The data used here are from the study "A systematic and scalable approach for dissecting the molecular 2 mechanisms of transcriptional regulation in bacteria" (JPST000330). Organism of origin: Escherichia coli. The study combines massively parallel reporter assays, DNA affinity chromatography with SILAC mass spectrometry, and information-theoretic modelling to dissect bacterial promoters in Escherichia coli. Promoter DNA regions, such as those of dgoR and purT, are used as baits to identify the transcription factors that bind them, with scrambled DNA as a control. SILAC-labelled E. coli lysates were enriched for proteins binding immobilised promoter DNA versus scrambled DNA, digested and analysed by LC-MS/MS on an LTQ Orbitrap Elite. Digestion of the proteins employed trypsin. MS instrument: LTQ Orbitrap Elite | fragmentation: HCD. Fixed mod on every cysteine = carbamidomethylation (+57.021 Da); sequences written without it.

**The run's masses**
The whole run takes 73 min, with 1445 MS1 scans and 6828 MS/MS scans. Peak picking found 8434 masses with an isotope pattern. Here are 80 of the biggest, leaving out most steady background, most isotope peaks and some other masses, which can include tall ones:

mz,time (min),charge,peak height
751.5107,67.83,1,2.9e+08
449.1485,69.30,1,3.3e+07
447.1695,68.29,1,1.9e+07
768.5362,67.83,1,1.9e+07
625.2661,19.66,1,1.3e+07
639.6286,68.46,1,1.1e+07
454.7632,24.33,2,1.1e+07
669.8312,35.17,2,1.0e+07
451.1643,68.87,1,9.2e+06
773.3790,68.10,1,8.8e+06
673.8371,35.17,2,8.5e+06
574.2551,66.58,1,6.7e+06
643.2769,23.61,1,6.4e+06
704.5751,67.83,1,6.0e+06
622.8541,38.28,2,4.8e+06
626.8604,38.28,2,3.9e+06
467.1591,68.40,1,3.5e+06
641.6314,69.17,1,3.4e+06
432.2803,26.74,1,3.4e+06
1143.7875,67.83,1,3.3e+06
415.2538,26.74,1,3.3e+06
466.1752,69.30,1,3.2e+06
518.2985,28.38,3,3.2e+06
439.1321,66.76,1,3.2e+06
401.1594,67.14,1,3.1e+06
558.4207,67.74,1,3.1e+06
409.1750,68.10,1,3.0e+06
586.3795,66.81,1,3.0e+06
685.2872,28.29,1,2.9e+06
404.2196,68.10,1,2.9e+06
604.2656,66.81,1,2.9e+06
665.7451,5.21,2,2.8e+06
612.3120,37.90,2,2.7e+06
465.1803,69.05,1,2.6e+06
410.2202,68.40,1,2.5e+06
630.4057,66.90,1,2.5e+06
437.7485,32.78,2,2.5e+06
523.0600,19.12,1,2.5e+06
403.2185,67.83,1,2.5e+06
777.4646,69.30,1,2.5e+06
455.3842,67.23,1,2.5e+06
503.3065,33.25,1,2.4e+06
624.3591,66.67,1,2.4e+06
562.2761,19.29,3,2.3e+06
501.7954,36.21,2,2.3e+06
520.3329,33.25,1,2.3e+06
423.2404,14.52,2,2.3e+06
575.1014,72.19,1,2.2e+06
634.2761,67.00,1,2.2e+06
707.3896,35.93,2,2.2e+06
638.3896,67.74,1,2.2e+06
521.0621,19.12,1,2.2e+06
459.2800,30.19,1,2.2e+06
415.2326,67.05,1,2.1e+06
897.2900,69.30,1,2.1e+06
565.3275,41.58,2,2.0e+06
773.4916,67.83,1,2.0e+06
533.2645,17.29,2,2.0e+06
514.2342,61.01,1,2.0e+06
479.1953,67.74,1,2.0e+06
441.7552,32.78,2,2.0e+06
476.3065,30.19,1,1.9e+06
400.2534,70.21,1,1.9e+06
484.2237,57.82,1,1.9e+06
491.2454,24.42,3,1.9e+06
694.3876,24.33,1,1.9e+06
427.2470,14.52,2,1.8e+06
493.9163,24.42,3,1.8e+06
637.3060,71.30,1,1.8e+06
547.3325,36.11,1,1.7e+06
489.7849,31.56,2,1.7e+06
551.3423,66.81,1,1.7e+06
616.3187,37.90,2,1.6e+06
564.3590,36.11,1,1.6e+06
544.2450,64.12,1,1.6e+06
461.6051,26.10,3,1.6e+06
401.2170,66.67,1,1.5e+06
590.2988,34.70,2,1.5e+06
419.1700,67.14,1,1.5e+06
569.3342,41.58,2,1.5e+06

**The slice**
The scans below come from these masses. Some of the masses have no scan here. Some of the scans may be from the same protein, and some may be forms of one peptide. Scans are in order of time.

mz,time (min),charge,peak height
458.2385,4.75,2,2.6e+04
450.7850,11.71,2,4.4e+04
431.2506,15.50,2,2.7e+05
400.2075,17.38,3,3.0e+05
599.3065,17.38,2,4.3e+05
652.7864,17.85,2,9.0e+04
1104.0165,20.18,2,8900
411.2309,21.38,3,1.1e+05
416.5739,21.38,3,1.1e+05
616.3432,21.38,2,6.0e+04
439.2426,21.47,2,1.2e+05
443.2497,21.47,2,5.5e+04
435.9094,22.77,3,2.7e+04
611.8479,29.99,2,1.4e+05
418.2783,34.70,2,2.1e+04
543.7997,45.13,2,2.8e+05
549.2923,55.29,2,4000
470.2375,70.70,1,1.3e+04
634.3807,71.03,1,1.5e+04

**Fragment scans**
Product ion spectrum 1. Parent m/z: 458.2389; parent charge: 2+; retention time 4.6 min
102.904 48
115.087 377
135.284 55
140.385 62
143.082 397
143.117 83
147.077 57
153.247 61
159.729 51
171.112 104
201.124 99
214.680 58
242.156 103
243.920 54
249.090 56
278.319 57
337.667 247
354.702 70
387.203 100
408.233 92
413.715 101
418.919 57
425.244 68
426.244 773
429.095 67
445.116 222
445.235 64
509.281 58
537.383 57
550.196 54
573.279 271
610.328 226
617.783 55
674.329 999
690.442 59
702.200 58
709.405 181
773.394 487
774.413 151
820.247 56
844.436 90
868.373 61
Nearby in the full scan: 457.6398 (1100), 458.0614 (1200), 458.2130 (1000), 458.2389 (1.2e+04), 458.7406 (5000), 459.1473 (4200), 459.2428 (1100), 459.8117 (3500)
Peptide: AAVTM[+15.9949]PSSK[+8.0142] (confident, 99%)
Protein: Small ribosomal subunit protein uS8 (rpsH, P0A7W9)
Identified fragments:
102.904 48 ?
115.087 377 a2
135.284 55 ?
140.385 62 ?
143.082 397 b2
143.117 83 internal-AV-CO
147.077 57 ?
153.247 61 ?
159.729 51 ?
171.112 104 internal-AV
201.124 99 internal-VT
214.680 58 ?
242.156 103 ?
243.920 54 ?
249.090 56 internal-TM[+15.9949]
278.319 57 ?
337.667 247 y6 2+
354.702 70 ?
387.203 100 y7 2+
408.233 92 y4-H2O
413.715 101 y8-H2O 2+
418.919 57 ?
425.244 68 ?
426.244 773 y4
429.095 67 ?
445.116 222 ?
445.235 64 ?
509.281 58 y5-CH4SO
537.383 57 ?
550.196 54 ?
573.279 271 y5
610.328 226 y6-CH4SO
617.783 55 ?
674.329 999 ?
690.442 59 ?
702.200 58 ?
709.405 181 y7-CH4SO
773.394 487 y7
774.413 151 ?
820.247 56 ?
844.436 90 y8
868.373 61 ?

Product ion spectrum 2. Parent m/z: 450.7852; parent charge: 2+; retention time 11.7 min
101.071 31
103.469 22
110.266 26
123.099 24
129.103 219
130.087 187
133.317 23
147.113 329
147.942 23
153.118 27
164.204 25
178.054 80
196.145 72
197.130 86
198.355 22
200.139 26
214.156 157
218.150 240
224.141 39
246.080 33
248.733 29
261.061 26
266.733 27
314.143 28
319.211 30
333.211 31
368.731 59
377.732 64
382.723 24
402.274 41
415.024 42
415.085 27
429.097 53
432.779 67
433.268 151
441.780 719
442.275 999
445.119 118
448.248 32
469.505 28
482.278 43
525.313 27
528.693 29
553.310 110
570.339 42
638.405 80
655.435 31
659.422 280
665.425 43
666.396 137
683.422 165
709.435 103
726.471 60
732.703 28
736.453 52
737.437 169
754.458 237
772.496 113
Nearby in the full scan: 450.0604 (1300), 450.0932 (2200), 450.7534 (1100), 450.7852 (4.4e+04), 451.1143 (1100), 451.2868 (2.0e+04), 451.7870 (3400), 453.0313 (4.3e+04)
Peptide: QLTRALAK (confident, 99%)
Protein: Protein YciF (yciF, P21362)
Identified fragments:
101.071 31 a1
103.469 22 ?
110.266 26 ?
123.099 24 ?
129.103 219 y1-H2O
130.087 187 y1-NH3
133.317 23 ?
147.113 329 y1
147.942 23 ?
153.118 27 ?
164.204 25 ?
178.054 80 ?
196.145 72 ?
197.130 86 ?
198.355 22 ?
200.139 26 y2-H2O
214.156 157 a2
218.150 240 y2
224.141 39 b2-H2O
246.080 33 ?
248.733 29 ?
261.061 26 ?
266.733 27 ?
314.143 28 ?
319.211 30 ?
333.211 31 b6-H2O 2+
368.731 59 b7-H2O 2+
377.732 64 b7 2+
382.723 24 ?
402.274 41 y4
415.024 42 ?
415.085 27 ?
429.097 53 ?
432.779 67 ?
433.268 151 ?
441.780 719 precursor-H2O 2+
442.275 999 precursor-NH3 2+
445.119 118 ?
448.248 32 ?
469.505 28 ?
482.278 43 b4-NH3
525.313 27 ?
528.693 29 ?
553.310 110 b5-NH3
570.339 42 b5
638.405 80 ?
655.435 31 a6
659.422 280 y6
665.425 43 ?
666.396 137 b6-NH3
683.422 165 b6
709.435 103 ?
726.471 60 a7
732.703 28 ?
736.453 52 b7-H2O
737.437 169 b7-NH3
754.458 237 b7
772.496 113 ?

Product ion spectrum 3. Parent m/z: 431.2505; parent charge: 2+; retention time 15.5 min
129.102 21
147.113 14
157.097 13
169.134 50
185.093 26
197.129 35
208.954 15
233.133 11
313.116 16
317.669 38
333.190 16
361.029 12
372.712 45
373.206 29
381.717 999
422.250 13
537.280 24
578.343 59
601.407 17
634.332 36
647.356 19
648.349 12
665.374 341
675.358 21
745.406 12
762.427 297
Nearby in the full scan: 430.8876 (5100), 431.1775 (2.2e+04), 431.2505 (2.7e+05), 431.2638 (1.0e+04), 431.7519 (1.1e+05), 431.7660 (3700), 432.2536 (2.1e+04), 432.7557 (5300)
Peptide: VPSFRAGK (confident, 98%)
Protein: DNA-binding protein HU-beta (hupB, P0ACF6)
Identified fragments:
129.102 21 y1-H2O
147.113 14 y1
157.097 13 internal-PS-CO
169.134 50 a2
185.093 26 internal-PS
197.129 35 b2
208.954 15 ?
233.133 11 ?
313.116 16 ?
317.669 38 ?
333.190 16 y6 2+
361.029 12 ?
372.712 45 y7-H2O 2+
373.206 29 y7-NH3 2+
381.717 999 y7 2+
422.250 13 precursor-H2O 2+
537.280 24 ?
578.343 59 y5
601.407 17 ?
634.332 36 ?
647.356 19 ?
648.349 12 y6-NH3
665.374 341 y6
675.358 21 ?
745.406 12 y7-NH3
762.427 297 y7

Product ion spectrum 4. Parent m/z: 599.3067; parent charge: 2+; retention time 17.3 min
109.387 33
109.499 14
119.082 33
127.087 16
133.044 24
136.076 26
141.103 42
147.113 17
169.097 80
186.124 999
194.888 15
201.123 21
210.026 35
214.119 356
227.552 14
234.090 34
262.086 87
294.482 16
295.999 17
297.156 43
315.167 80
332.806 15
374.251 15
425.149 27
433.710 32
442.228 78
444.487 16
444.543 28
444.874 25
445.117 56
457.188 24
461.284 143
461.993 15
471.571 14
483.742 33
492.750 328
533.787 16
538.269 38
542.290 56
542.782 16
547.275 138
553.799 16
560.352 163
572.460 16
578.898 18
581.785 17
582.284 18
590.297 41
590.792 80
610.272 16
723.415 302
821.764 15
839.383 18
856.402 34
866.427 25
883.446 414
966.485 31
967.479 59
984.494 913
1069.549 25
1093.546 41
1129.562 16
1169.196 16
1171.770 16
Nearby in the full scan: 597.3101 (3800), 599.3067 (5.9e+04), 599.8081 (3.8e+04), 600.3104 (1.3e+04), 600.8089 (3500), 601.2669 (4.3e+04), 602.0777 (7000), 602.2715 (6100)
Peptide: NVTCYVSRAK (confident, 99%)
Protein: Protein CreA (creA, P0AE93)
Identified fragments:
109.387 33 ?
109.499 14 ?
119.082 33 ?
127.087 16 ?
133.044 24 immonium C(cam)
136.076 26 immonium Y
141.103 42 ?
147.113 17 y1
169.097 80 ?
186.124 999 a2
194.888 15 ?
201.123 21 y2-NH3
210.026 35 ?
214.119 356 b2
227.552 14 ?
234.090 34 internal-TC-CO
262.086 87 internal-TC
294.482 16 ?
295.999 17 ?
297.156 43 b3-H2O
315.167 80 b3
332.806 15 ?
374.251 15 y3
425.149 27 internal-TCY
433.710 32 y7-NH3 2+
442.228 78 y7 2+
444.487 16 ?
444.543 28 ?
444.874 25 ?
445.117 56 ?
457.188 24 b4-H2O
461.284 143 y4
461.993 15 ?
471.571 14 ?
483.742 33 y8-H2O 2+
492.750 328 y8 2+
533.787 16 ?
538.269 38 ?
542.290 56 y9 2+
542.782 16 y9 2+ 13C
547.275 138 ?
553.799 16 ?
560.352 163 y5
572.460 16 ?
578.898 18 ?
581.785 17 ?
582.284 18 ?
590.297 41 precursor-H2O 2+
590.792 80 precursor-NH3 2+
610.272 16 ?
723.415 302 y6
821.764 15 ?
839.383 18 ?
856.402 34 ?
866.427 25 y7-NH3
883.446 414 y7
966.485 31 y8-H2O
967.479 59 ?
984.494 913 y8
1069.549 25 ?
1093.546 41 ?
1129.562 16 ?
1169.196 16 ?
1171.770 16 ?

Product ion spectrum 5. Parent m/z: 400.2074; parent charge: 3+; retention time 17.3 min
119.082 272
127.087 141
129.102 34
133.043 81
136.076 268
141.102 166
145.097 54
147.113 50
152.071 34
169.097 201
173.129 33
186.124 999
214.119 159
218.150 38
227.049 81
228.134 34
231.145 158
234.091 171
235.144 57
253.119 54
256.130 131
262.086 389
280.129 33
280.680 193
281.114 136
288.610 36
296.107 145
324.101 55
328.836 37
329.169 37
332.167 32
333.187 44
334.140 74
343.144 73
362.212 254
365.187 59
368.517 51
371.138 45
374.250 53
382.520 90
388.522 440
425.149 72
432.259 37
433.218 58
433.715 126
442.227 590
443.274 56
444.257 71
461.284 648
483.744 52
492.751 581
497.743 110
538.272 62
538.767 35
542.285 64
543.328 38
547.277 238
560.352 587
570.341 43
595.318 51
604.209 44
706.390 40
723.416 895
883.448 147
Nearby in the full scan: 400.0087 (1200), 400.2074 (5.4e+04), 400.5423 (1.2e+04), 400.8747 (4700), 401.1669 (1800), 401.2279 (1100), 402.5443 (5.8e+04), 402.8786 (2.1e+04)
Peptide: NVTCYVSRAK isolated at M+1 (confident, 99%)
Protein: Protein CreA (creA, P0AE93)
Identified fragments:
119.082 272 ?
127.087 141 ?
129.102 34 y1-H2O
133.043 81 immonium C(cam)
136.076 268 immonium Y
141.102 166 ?
145.097 54 ?
147.113 50 y1
152.071 34 ?
169.097 201 ?
173.129 33 ?
186.124 999 a2
214.119 159 b2
218.150 38 y2
227.049 81 ?
228.134 34 ?
231.145 158 y4 2+
234.091 171 internal-TC-CO
235.144 57 ?
253.119 54 ?
256.130 131 ?
262.086 389 internal-TC
280.129 33 ?
280.680 193 y5 2+
281.114 136 ?
288.610 36 ?
296.107 145 internal-CY-CO
324.101 55 internal-CY
328.836 37 y8 3+
329.169 37 y8 3+ 13C
332.167 32 ?
333.187 44 ?
334.140 74 ?
343.144 73 ?
362.212 254 y6 2+
365.187 59 ?
368.517 51 ?
371.138 45 ?
374.250 53 y3
382.520 90 ?
388.522 440 ?
425.149 72 internal-TCY
432.259 37 ?
433.218 58 y7-H2O 2+
433.715 126 y7-NH3 2+
442.227 590 y7 2+
443.274 56 y4-H2O
444.257 71 y4-NH3
461.284 648 y4
483.744 52 y8-H2O 2+
492.751 581 y8 2+
497.743 110 ?
538.272 62 ?
538.767 35 ?
542.285 64 y9 2+
543.328 38 y5-NH3
547.277 238 ?
560.352 587 y5
570.341 43 ?
595.318 51 ?
604.209 44 ?
706.390 40 y6-NH3
723.416 895 y6
883.448 147 y7

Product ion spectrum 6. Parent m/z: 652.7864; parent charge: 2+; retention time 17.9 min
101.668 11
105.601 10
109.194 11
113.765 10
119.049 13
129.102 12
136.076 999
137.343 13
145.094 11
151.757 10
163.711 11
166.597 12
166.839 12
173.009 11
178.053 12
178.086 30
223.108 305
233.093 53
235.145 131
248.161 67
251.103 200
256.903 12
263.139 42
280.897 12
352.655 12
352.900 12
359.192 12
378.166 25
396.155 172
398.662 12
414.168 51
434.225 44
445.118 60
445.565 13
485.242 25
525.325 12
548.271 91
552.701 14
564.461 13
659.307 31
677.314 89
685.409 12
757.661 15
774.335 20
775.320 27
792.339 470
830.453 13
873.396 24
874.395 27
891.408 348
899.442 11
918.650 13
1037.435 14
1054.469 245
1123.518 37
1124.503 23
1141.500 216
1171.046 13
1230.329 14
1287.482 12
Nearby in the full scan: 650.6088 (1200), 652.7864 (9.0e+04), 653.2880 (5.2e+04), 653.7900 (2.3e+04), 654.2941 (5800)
Peptide: YSYVDENGETK (confident, 99%)
Protein: DNA-binding protein H-NS (hns, P0ACG0)
Identified fragments:
101.668 11 ?
105.601 10 ?
109.194 11 ?
113.765 10 ?
119.049 13 ?
129.102 12 y1-H2O
136.076 999 immonium Y
137.343 13 ?
145.094 11 ?
151.757 10 ?
163.711 11 ?
166.597 12 ?
166.839 12 ?
173.009 11 ?
178.053 12 ?
178.086 30 ?
223.108 305 a2
233.093 53 b2-H2O
235.145 131 internal-YV-CO
248.161 67 y2
251.103 200 b2
256.903 12 ?
263.139 42 internal-YV
280.897 12 ?
352.655 12 ?
352.900 12 ?
359.192 12 y3-H2O
378.166 25 internal-YVD
396.155 172 b3-H2O
398.662 12 ?
414.168 51 b3
434.225 44 y4
445.118 60 ?
445.565 13 ?
485.242 25 ?
525.325 12 ?
548.271 91 y5
552.701 14 ?
564.461 13 ?
659.307 31 y6-H2O
677.314 89 y6
685.409 12 ?
757.661 15 ?
774.335 20 y7-H2O
775.320 27 y7-NH3
792.339 470 y7
830.453 13 ?
873.396 24 y8-H2O
874.395 27 y8-NH3
891.408 348 y8
899.442 11 ?
918.650 13 ?
1037.435 14 y9-NH3
1054.469 245 y9
1123.518 37 ?
1124.503 23 ?
1141.500 216 y10
1171.046 13 ?
1230.329 14 ?
1287.482 12 ?

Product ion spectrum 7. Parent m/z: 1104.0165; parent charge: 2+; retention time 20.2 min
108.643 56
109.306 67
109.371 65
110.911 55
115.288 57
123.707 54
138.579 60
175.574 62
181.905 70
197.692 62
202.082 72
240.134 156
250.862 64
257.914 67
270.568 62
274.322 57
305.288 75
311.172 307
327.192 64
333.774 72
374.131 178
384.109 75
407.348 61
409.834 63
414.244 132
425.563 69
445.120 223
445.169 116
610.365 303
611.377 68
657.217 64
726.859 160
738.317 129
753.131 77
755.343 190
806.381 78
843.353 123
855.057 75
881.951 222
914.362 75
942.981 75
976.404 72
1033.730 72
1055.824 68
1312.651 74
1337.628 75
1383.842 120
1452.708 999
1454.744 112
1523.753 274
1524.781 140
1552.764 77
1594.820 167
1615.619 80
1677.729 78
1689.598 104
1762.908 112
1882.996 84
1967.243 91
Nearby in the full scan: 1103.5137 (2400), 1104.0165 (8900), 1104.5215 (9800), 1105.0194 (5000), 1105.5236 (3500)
Peptide: NSGDAPAAAPGNNETTEPVGTTK[+8.0142] (fairly confident, 90%)
Protein: Intermembrane phospholipid transport system binding protein MlaD (mlaD, P64605)
Identified fragments:
108.643 56 ?
109.306 67 ?
109.371 65 ?
110.911 55 ?
115.288 57 ?
123.707 54 ?
138.579 60 ?
175.574 62 ?
181.905 70 ?
197.692 62 ?
202.082 72 b2
240.134 156 internal-APA
250.862 64 ?
257.914 67 ?
270.568 62 ?
274.322 57 ?
305.288 75 ?
311.172 307 internal-APAA
327.192 64 ?
333.774 72 ?
374.131 178 b4
384.109 75 ?
407.348 61 ?
409.834 63 ?
414.244 132 y4
425.563 69 ?
445.120 223 ?
445.169 116 b5
610.365 303 y6
611.377 68 y6 13C
657.217 64 ?
726.859 160 y14 2+
738.317 129 b9-NH3
753.131 77 ?
755.343 190 b9
806.381 78 ?
843.353 123 ?
855.057 75 ?
881.951 222 y18 2+
914.362 75 ?
942.981 75 ?
976.404 72 ?
1033.730 72 ?
1055.824 68 ?
1312.651 74 ?
1337.628 75 y13-H2O
1383.842 120 ?
1452.708 999 y14
1454.744 112 ?
1523.753 274 y15
1524.781 140 y15 13C
1552.764 77 ?
1594.820 167 ?
1615.619 80 ?
1677.729 78 b18-NH3
1689.598 104 ?
1762.908 112 ?
1882.996 84 ?
1967.243 91 ?

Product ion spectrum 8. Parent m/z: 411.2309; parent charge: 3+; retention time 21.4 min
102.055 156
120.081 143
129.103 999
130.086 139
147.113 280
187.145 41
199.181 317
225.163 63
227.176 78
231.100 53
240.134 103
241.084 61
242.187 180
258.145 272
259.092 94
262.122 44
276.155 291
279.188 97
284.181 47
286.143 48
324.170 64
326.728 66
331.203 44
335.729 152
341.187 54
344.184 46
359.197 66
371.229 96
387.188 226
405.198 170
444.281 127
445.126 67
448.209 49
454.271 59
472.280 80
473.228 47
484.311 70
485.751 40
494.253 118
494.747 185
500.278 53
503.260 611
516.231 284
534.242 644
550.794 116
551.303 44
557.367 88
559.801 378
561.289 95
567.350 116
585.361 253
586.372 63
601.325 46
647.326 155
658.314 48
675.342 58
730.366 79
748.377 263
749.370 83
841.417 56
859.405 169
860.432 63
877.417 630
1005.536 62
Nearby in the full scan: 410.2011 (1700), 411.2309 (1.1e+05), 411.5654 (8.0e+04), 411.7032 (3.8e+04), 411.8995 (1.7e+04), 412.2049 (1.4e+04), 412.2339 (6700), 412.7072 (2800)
Peptide: LLKETLEEEK (confident, 99%)
Protein: Protein YciF (yciF, P21362)
Identified fragments:
102.055 156 immonium E
120.081 143 ?
129.103 999 y1-H2O
130.086 139 y1-NH3
147.113 280 y1
187.145 41 ?
199.181 317 a2
225.163 63 ?
227.176 78 b2
231.100 53 internal-ET
240.134 103 ?
241.084 61 internal-EE-H2O
242.187 180 internal-LK
258.145 272 y2-H2O
259.092 94 internal-EE
262.122 44 ?
276.155 291 y2
279.188 97 ?
284.181 47 b5-H2O 2+
286.143 48 ?
324.170 64 y5 2+
326.728 66 ?
331.203 44 ?
335.729 152 ?
341.187 54 internal-KET-H2O
344.184 46 internal-ETL
359.197 66 internal-KET
371.229 96 internal-LKE
387.188 226 y3-H2O
405.198 170 y3
444.281 127 ?
445.126 67 ?
448.209 49 ?
454.271 59 ?
472.280 80 internal-LKET
473.228 47 internal-ETLE
484.311 70 b4
485.751 40 ?
494.253 118 y8-H2O 2+
494.747 185 y8-NH3 2+
500.278 53 ?
503.260 611 y8 2+
516.231 284 y4-H2O
534.242 644 y4
550.794 116 y9-H2O 2+
551.303 44 y9-H2O 2+ 13C
557.367 88 a5
559.801 378 y9 2+
561.289 95 ?
567.350 116 b5-H2O
585.361 253 b5
586.372 63 b5 13C
601.325 46 ?
647.326 155 y5
658.314 48 ?
675.342 58 ?
730.366 79 y6-H2O
748.377 263 y6
749.370 83 y6 13C
841.417 56 ?
859.405 169 y7-H2O
860.432 63 ?
877.417 630 y7
1005.536 62 ?

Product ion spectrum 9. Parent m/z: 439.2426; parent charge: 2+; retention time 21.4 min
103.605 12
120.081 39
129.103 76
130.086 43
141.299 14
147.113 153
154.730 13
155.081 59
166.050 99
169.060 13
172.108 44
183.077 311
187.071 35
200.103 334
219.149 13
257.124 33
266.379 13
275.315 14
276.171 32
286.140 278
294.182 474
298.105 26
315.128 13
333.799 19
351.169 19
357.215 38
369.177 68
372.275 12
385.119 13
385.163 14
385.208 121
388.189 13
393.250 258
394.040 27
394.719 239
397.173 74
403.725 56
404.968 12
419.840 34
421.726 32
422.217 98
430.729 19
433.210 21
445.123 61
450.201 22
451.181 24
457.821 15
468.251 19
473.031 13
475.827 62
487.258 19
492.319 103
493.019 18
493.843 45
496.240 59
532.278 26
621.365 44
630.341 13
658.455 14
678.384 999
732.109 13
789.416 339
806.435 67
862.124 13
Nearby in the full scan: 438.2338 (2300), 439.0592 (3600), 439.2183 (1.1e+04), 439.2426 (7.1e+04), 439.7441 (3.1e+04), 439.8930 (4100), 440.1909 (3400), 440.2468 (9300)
Peptide: AQGEVVFK (confident, 99%)
Protein: Protein CreA (creA, P0AE93)
Identified fragments:
103.605 12 ?
120.081 39 immonium F
129.103 76 y1-H2O
130.086 43 y1-NH3
141.299 14 ?
147.113 153 y1
154.730 13 ?
155.081 59 ?
166.050 99 ?
169.060 13 internal-GE-H2O
172.108 44 a2
183.077 311 b2-NH3
187.071 35 internal-GE
200.103 334 b2
219.149 13 ?
257.124 33 b3
266.379 13 ?
275.315 14 ?
276.171 32 y2-H2O
286.140 278 internal-GEV
294.182 474 y2
298.105 26 ?
315.128 13 internal-QGE
333.799 19 ?
351.169 19 ?
357.215 38 ?
369.177 68 ?
372.275 12 ?
385.119 13 ?
385.163 14 ?
385.208 121 internal-GEVV
388.189 13 ?
393.250 258 y3
394.040 27 ?
394.719 239 y7-H2O 2+
397.173 74 ?
403.725 56 y7 2+
404.968 12 ?
419.840 34 ?
421.726 32 ?
422.217 98 ?
430.729 19 precursor-NH3 2+
433.210 21 ?
445.123 61 ?
450.201 22 ?
451.181 24 ?
457.821 15 ?
468.251 19 ?
473.031 13 ?
475.827 62 ?
487.258 19 ?
492.319 103 y4
493.019 18 ?
493.843 45 ?
496.240 59 ?
532.278 26 ?
621.365 44 y5
630.341 13 ?
658.455 14 ?
678.384 999 y6
732.109 13 ?
789.416 339 y7-NH3
806.435 67 y7
862.124 13 ?

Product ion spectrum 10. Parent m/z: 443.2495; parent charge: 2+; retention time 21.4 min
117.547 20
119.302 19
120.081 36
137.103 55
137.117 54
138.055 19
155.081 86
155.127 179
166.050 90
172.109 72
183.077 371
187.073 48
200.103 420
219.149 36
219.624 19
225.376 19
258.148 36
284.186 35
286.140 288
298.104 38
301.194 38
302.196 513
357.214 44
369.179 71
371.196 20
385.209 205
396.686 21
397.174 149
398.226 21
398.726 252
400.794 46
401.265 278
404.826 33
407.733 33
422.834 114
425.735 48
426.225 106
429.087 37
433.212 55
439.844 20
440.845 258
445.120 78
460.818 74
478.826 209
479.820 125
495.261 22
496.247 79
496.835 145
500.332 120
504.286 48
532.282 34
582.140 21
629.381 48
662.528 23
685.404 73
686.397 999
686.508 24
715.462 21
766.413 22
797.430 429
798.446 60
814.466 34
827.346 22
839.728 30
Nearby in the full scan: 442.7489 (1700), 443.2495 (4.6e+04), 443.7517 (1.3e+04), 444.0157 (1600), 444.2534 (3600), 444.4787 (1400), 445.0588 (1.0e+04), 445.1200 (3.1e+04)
Relative to scan 9, this peptide measures about 8.01 Da heavier. Shared peaks include scan 9's b2. Moved by the same mass: scan 9's y1 to 155.127, y2 to 302.196, y3 to 401.265, y4 to 500.332, y5 to 629.381.
Peptide: AQGEVVFK[+8.0142] (confident, 99%)
Protein: Protein CreA (creA, P0AE93)
Identified fragments:
117.547 20 ?
119.302 19 ?
120.081 36 immonium F
137.103 55 ?
137.117 54 y1-H2O
138.055 19 ?
155.081 86 ?
155.127 179 y1
166.050 90 ?
172.109 72 a2
183.077 371 b2-NH3
187.073 48 internal-GE
200.103 420 b2
219.149 36 ?
219.624 19 ?
225.376 19 ?
258.148 36 ?
284.186 35 y2-H2O
286.140 288 internal-GEV
298.104 38 ?
301.194 38 ?
302.196 513 y2
357.214 44 ?
369.179 71 ?
371.196 20 ?
385.209 205 internal-GEVV
396.686 21 ?
397.174 149 ?
398.226 21 ?
398.726 252 y7-H2O 2+
400.794 46 ?
401.265 278 y3
404.826 33 ?
407.733 33 y7 2+
422.834 114 ?
425.735 48 ?
426.225 106 ?
429.087 37 ?
433.212 55 ?
439.844 20 ?
440.845 258 ?
445.120 78 ?
460.818 74 ?
478.826 209 ?
479.820 125 ?
495.261 22 ?
496.247 79 ?
496.835 145 ?
500.332 120 y4
504.286 48 ?
532.282 34 ?
582.140 21 ?
629.381 48 y5
662.528 23 ?
685.404 73 ?
686.397 999 y6
686.508 24 ?
715.462 21 ?
766.413 22 ?
797.430 429 y7-NH3
798.446 60 y7-NH3 13C
814.466 34 y7
827.346 22 ?
839.728 30 ?

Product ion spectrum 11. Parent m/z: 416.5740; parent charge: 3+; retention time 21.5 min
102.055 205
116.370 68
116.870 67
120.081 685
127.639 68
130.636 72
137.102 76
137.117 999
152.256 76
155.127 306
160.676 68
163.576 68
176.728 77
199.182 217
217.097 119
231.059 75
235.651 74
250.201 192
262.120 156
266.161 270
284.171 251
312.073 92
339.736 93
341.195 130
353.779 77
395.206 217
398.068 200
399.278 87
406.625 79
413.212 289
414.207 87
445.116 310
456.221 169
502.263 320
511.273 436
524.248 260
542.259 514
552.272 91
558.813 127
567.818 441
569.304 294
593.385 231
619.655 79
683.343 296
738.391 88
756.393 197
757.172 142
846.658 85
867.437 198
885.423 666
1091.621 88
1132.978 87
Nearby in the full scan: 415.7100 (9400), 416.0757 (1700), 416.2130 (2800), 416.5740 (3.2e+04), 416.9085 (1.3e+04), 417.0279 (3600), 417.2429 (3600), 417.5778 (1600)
Peptide: LLK[+8.0142]ETLEEEK[+8.0142] (confident, 99%)
Protein: Protein YciF (yciF, P21362)
Identified fragments:
102.055 205 immonium E
116.370 68 ?
116.870 67 ?
120.081 685 ?
127.639 68 ?
130.636 72 ?
137.102 76 ?
137.117 999 y1-H2O
152.256 76 ?
155.127 306 y1
160.676 68 ?
163.576 68 ?
176.728 77 ?
199.182 217 a2
217.097 119 ?
231.059 75 ?
235.651 74 ?
250.201 192 internal-LK[+8.0142]
262.120 156 ?
266.161 270 y2-H2O
284.171 251 y2
312.073 92 ?
339.736 93 ?
341.195 130 ?
353.779 77 ?
395.206 217 y3-H2O
398.068 200 ?
399.278 87 ?
406.625 79 ?
413.212 289 y3
414.207 87 ?
445.116 310 ?
456.221 169 ?
502.263 320 y8-H2O 2+
511.273 436 y8 2+
524.248 260 y4-H2O
542.259 514 y4
552.272 91 ?
558.813 127 y9-H2O 2+
567.818 441 y9 2+
569.304 294 ?
593.385 231 b5
619.655 79 ?
683.343 296 ?
738.391 88 y6-H2O
756.393 197 y6
757.172 142 ?
846.658 85 ?
867.437 198 y7-H2O
885.423 666 y7
1091.621 88 ?
1132.978 87 ?

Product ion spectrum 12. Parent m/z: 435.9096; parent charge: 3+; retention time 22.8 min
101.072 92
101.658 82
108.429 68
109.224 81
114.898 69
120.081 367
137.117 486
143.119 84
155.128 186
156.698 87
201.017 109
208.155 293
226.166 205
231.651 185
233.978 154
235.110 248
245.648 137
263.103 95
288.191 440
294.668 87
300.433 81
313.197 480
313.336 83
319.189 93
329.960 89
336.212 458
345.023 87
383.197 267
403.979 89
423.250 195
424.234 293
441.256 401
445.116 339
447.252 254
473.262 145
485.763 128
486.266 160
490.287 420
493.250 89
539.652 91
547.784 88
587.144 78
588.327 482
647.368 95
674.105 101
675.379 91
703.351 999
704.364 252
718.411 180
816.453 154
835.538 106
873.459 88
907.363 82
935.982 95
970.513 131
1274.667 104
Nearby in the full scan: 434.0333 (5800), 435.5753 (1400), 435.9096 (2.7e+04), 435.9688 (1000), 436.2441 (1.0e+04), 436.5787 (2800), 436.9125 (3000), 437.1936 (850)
Peptide: AK[+8.0142]QPGLDFQSAK[+8.0142] (confident, 99%)
Protein: Protein translocase subunit SecY (secY, P0AGA4)
Identified fragments:
101.072 92 immonium Q
101.658 82 ?
108.429 68 ?
109.224 81 ?
114.898 69 ?
120.081 367 immonium F
137.117 486 y1-H2O
143.119 84 ?
155.128 186 y1
156.698 87 ?
201.017 109 ?
208.155 293 b2
226.166 205 y2
231.651 185 ?
233.978 154 ?
235.110 248 internal-DF-CO
245.648 137 b5 2+
263.103 95 internal-DF
288.191 440 ?
294.668 87 y5 2+
300.433 81 ?
313.197 480 y3
313.336 83 ?
319.189 93 b3-NH3
329.960 89 ?
336.212 458 b3
345.023 87 ?
383.197 267 internal-PGLD
403.979 89 ?
423.250 195 y4-H2O
424.234 293 y4-NH3
441.256 401 y4
445.116 339 ?
447.252 254 ?
473.262 145 b5-NH3
485.763 128 y9 2+
486.266 160 ?
490.287 420 b5
493.250 89 ?
539.652 91 ?
547.784 88 ?
587.144 78 ?
588.327 482 y5
647.368 95 ?
674.105 101 ?
675.379 91 ?
703.351 999 y6
704.364 252 y6 13C
718.411 180 b7
816.453 154 y7
835.538 106 ?
873.459 88 y8
907.363 82 ?
935.982 95 ?
970.513 131 y9
1274.667 104 ?

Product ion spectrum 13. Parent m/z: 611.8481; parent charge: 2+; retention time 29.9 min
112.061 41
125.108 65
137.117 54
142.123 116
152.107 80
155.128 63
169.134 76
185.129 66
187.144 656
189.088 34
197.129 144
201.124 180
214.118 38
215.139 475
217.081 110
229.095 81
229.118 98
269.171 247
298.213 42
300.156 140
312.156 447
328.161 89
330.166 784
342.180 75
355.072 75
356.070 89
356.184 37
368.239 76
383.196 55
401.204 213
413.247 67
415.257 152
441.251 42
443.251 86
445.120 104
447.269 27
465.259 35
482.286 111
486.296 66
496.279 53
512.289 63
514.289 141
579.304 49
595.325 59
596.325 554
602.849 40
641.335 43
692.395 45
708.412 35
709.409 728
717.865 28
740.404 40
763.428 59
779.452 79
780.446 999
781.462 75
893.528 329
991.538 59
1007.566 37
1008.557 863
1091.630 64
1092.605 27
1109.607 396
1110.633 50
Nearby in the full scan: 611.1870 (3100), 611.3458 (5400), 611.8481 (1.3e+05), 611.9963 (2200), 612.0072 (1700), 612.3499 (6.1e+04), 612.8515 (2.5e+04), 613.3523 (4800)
Peptide: LTDLAINNVNK[+8.0142] (tentative, 50%); else LTDLALNNVNK[+8.0142] (tentative, 50%)
These differ only by I and L, which have the same mass.
Protein: Protein YciF (yciF, P21362)
Identified fragments for the leading candidate:
112.061 41 ?
125.108 65 ?
137.117 54 y1-H2O
142.123 116 ?
152.107 80 ?
155.128 63 y1
169.134 76 ?
185.129 66 internal-LA
187.144 656 a2
189.088 34 internal-TD-CO
197.129 144 b2-H2O
201.124 180 internal-DL-CO
214.118 38 internal-NV
215.139 475 b2
217.081 110 internal-TD
229.095 81 internal-NN
229.118 98 internal-DL
269.171 247 y2
298.213 42 internal-LAI
300.156 140 internal-DLA
312.156 447 b3-H2O
328.161 89 internal-NNV
330.166 784 b3
342.180 75 internal-INN
355.072 75 ?
356.070 89 ?
356.184 37 ?
368.239 76 y3
383.196 55 ?
401.204 213 internal-TDLA
413.247 67 internal-DLAI
415.257 152 a4
441.251 42 internal-INNV
443.251 86 b4
445.120 104 ?
447.269 27 y8 2+
465.259 35 y4-NH3
482.286 111 y4
486.296 66 a5
496.279 53 b5-H2O
512.289 63 ?
514.289 141 b5
579.304 49 y5-NH3
595.325 59 ?
596.325 554 y5
602.849 40 precursor-H2O 2+
641.335 43 ?
692.395 45 ?
708.412 35 ?
709.409 728 y6
717.865 28 ?
740.404 40 ?
763.428 59 ?
779.452 79 ?
780.446 999 y7
781.462 75 y7 13C
893.528 329 y8
991.538 59 y9-NH3
1007.566 37 ?
1008.557 863 y9
1091.630 64 ?
1092.605 27 ?
1109.607 396 y10
1110.633 50 ?

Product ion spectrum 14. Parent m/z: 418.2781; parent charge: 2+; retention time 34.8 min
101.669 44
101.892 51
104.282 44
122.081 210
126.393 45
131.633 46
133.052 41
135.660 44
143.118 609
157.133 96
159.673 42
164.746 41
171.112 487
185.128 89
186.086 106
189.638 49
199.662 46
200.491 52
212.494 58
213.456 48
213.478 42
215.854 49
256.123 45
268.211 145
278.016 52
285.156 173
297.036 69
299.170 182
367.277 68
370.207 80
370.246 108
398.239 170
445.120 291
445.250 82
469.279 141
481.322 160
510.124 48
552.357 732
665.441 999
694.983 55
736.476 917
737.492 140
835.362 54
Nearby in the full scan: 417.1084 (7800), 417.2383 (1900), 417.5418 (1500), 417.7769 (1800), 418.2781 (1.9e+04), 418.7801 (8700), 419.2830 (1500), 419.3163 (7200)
Peptide: VAIANVLK[+8.0142] (confident, 99%)
Protein: Small ribosomal subunit protein uS8 (rpsH, P0A7W9)
Identified fragments:
101.669 44 ?
101.892 51 ?
104.282 44 ?
122.081 210 ?
126.393 45 ?
131.633 46 ?
133.052 41 ?
135.660 44 ?
143.118 609 a2
157.133 96 internal-AI-CO
159.673 42 ?
164.746 41 ?
171.112 487 b2
185.128 89 internal-AI
186.086 106 internal-AN
189.638 49 ?
199.662 46 ?
200.491 52 ?
212.494 58 ?
213.456 48 ?
213.478 42 ?
215.854 49 ?
256.123 45 ?
268.211 145 y2
278.016 52 ?
285.156 173 internal-ANV
297.036 69 ?
299.170 182 internal-IAN
367.277 68 y3
370.207 80 internal-AIAN
370.246 108 ?
398.239 170 internal-IANV
445.120 291 ?
445.250 82 ?
469.279 141 b5
481.322 160 y4
510.124 48 ?
552.357 732 y5
665.441 999 y6
694.983 55 ?
736.476 917 y7
737.492 140 y7 13C
835.362 54 ?

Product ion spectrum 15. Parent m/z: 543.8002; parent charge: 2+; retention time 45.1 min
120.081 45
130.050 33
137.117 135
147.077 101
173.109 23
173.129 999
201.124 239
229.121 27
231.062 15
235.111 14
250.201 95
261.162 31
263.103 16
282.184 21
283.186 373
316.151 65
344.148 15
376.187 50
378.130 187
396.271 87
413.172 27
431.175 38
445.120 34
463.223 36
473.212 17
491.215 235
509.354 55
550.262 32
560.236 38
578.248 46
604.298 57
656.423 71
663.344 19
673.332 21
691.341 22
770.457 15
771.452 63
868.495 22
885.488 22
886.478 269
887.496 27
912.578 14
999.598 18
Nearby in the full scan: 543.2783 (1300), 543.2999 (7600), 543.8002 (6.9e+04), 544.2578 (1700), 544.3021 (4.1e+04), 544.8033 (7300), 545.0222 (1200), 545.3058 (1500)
Peptide: SLDDFLIK[+8.0142]Q (confident, 99%)
Protein: DNA-binding protein H-NS (hns, P0ACG0)
Identified fragments:
120.081 45 immonium F
130.050 33 y1-NH3
137.117 135 ?
147.077 101 y1
173.109 23 ?
173.129 999 a2
201.124 239 b2
229.121 27 internal-LD
231.062 15 internal-DD
235.111 14 internal-DF-CO
250.201 95 internal-IK[+8.0142]
261.162 31 internal-FL
263.103 16 internal-DF
282.184 21 ?
283.186 373 y2
316.151 65 b3
344.148 15 internal-LDD
376.187 50 internal-DFL
378.130 187 internal-DDF
396.271 87 y3
413.172 27 b4-H2O
431.175 38 b4
445.120 34 ?
463.223 36 ?
473.212 17 ?
491.215 235 internal-LDDF
509.354 55 y4
550.262 32 ?
560.236 38 b5-H2O
578.248 46 b5
604.298 57 ?
656.423 71 y5
663.344 19 ?
673.332 21 ?
691.341 22 ?
770.457 15 ?
771.452 63 y6
868.495 22 ?
885.488 22 ?
886.478 269 y7
887.496 27 y7 13C
912.578 14 ?
999.598 18 ?

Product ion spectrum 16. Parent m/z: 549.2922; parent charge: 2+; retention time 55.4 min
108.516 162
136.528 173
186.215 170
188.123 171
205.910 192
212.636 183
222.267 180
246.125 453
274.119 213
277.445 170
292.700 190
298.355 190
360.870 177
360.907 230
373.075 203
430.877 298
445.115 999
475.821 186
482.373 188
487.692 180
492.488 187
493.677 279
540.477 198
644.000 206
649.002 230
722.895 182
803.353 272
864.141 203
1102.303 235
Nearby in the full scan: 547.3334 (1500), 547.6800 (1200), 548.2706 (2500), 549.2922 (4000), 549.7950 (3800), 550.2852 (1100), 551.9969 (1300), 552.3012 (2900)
Peptide: unassigned

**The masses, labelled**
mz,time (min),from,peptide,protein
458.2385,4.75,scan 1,AAVTM[+15.9949]PSSK[+8.0142],rpsH
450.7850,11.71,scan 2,QLTRALAK,yciF
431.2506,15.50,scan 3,VPSFRAGK,hupB
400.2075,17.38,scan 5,NVTCYVSRAK isolated at M+1,creA
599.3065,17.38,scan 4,NVTCYVSRAK,creA
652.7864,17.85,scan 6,YSYVDENGETK,hns
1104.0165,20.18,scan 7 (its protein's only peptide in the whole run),NSGDAPAAAPGNNETTEPVGTTK[+8.0142],mlaD (rests on one peptide)
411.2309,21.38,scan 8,LLKETLEEEK,yciF
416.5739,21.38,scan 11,LLK[+8.0142]ETLEEEK[+8.0142],yciF
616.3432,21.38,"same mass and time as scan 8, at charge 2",LLKETLEEEK,yciF
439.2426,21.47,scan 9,AQGEVVFK,creA
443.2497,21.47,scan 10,AQGEVVFK[+8.0142],creA
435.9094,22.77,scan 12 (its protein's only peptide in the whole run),AK[+8.0142]QPGLDFQSAK[+8.0142],secY (rests on one peptide)
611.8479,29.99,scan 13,LTDLAINNVNK[+8.0142] (I or L uncertain),yciF
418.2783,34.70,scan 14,VAIANVLK[+8.0142],rpsH
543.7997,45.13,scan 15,SLDDFLIK[+8.0142]Q,hns
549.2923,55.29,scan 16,unknown,-
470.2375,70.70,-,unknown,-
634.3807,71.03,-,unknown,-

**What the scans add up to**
- Scans 1 and 14: 2 peptides of Small ribosomal subunit protein uS8 (rpsH, P0A7W9). These scans cover residues 23-31 and 34-41 of its 130 residues.
- Scans 2, 8, 11 and 13: 3 peptides of Protein YciF (yciF, P21362). These scans cover residues 23-30, 135-144 and 150-160 of its 166 residues.
- Scans 4, 5, 9 and 10: 2 peptides of Protein CreA (creA, P0AE93). These scans cover residues 52-61 and 99-106 of its 157 residues.
- Scans 6 and 15: 2 peptides of DNA-binding protein H-NS (hns, P0ACG0). These scans cover residues 97-107 and 129-137 of its 137 residues.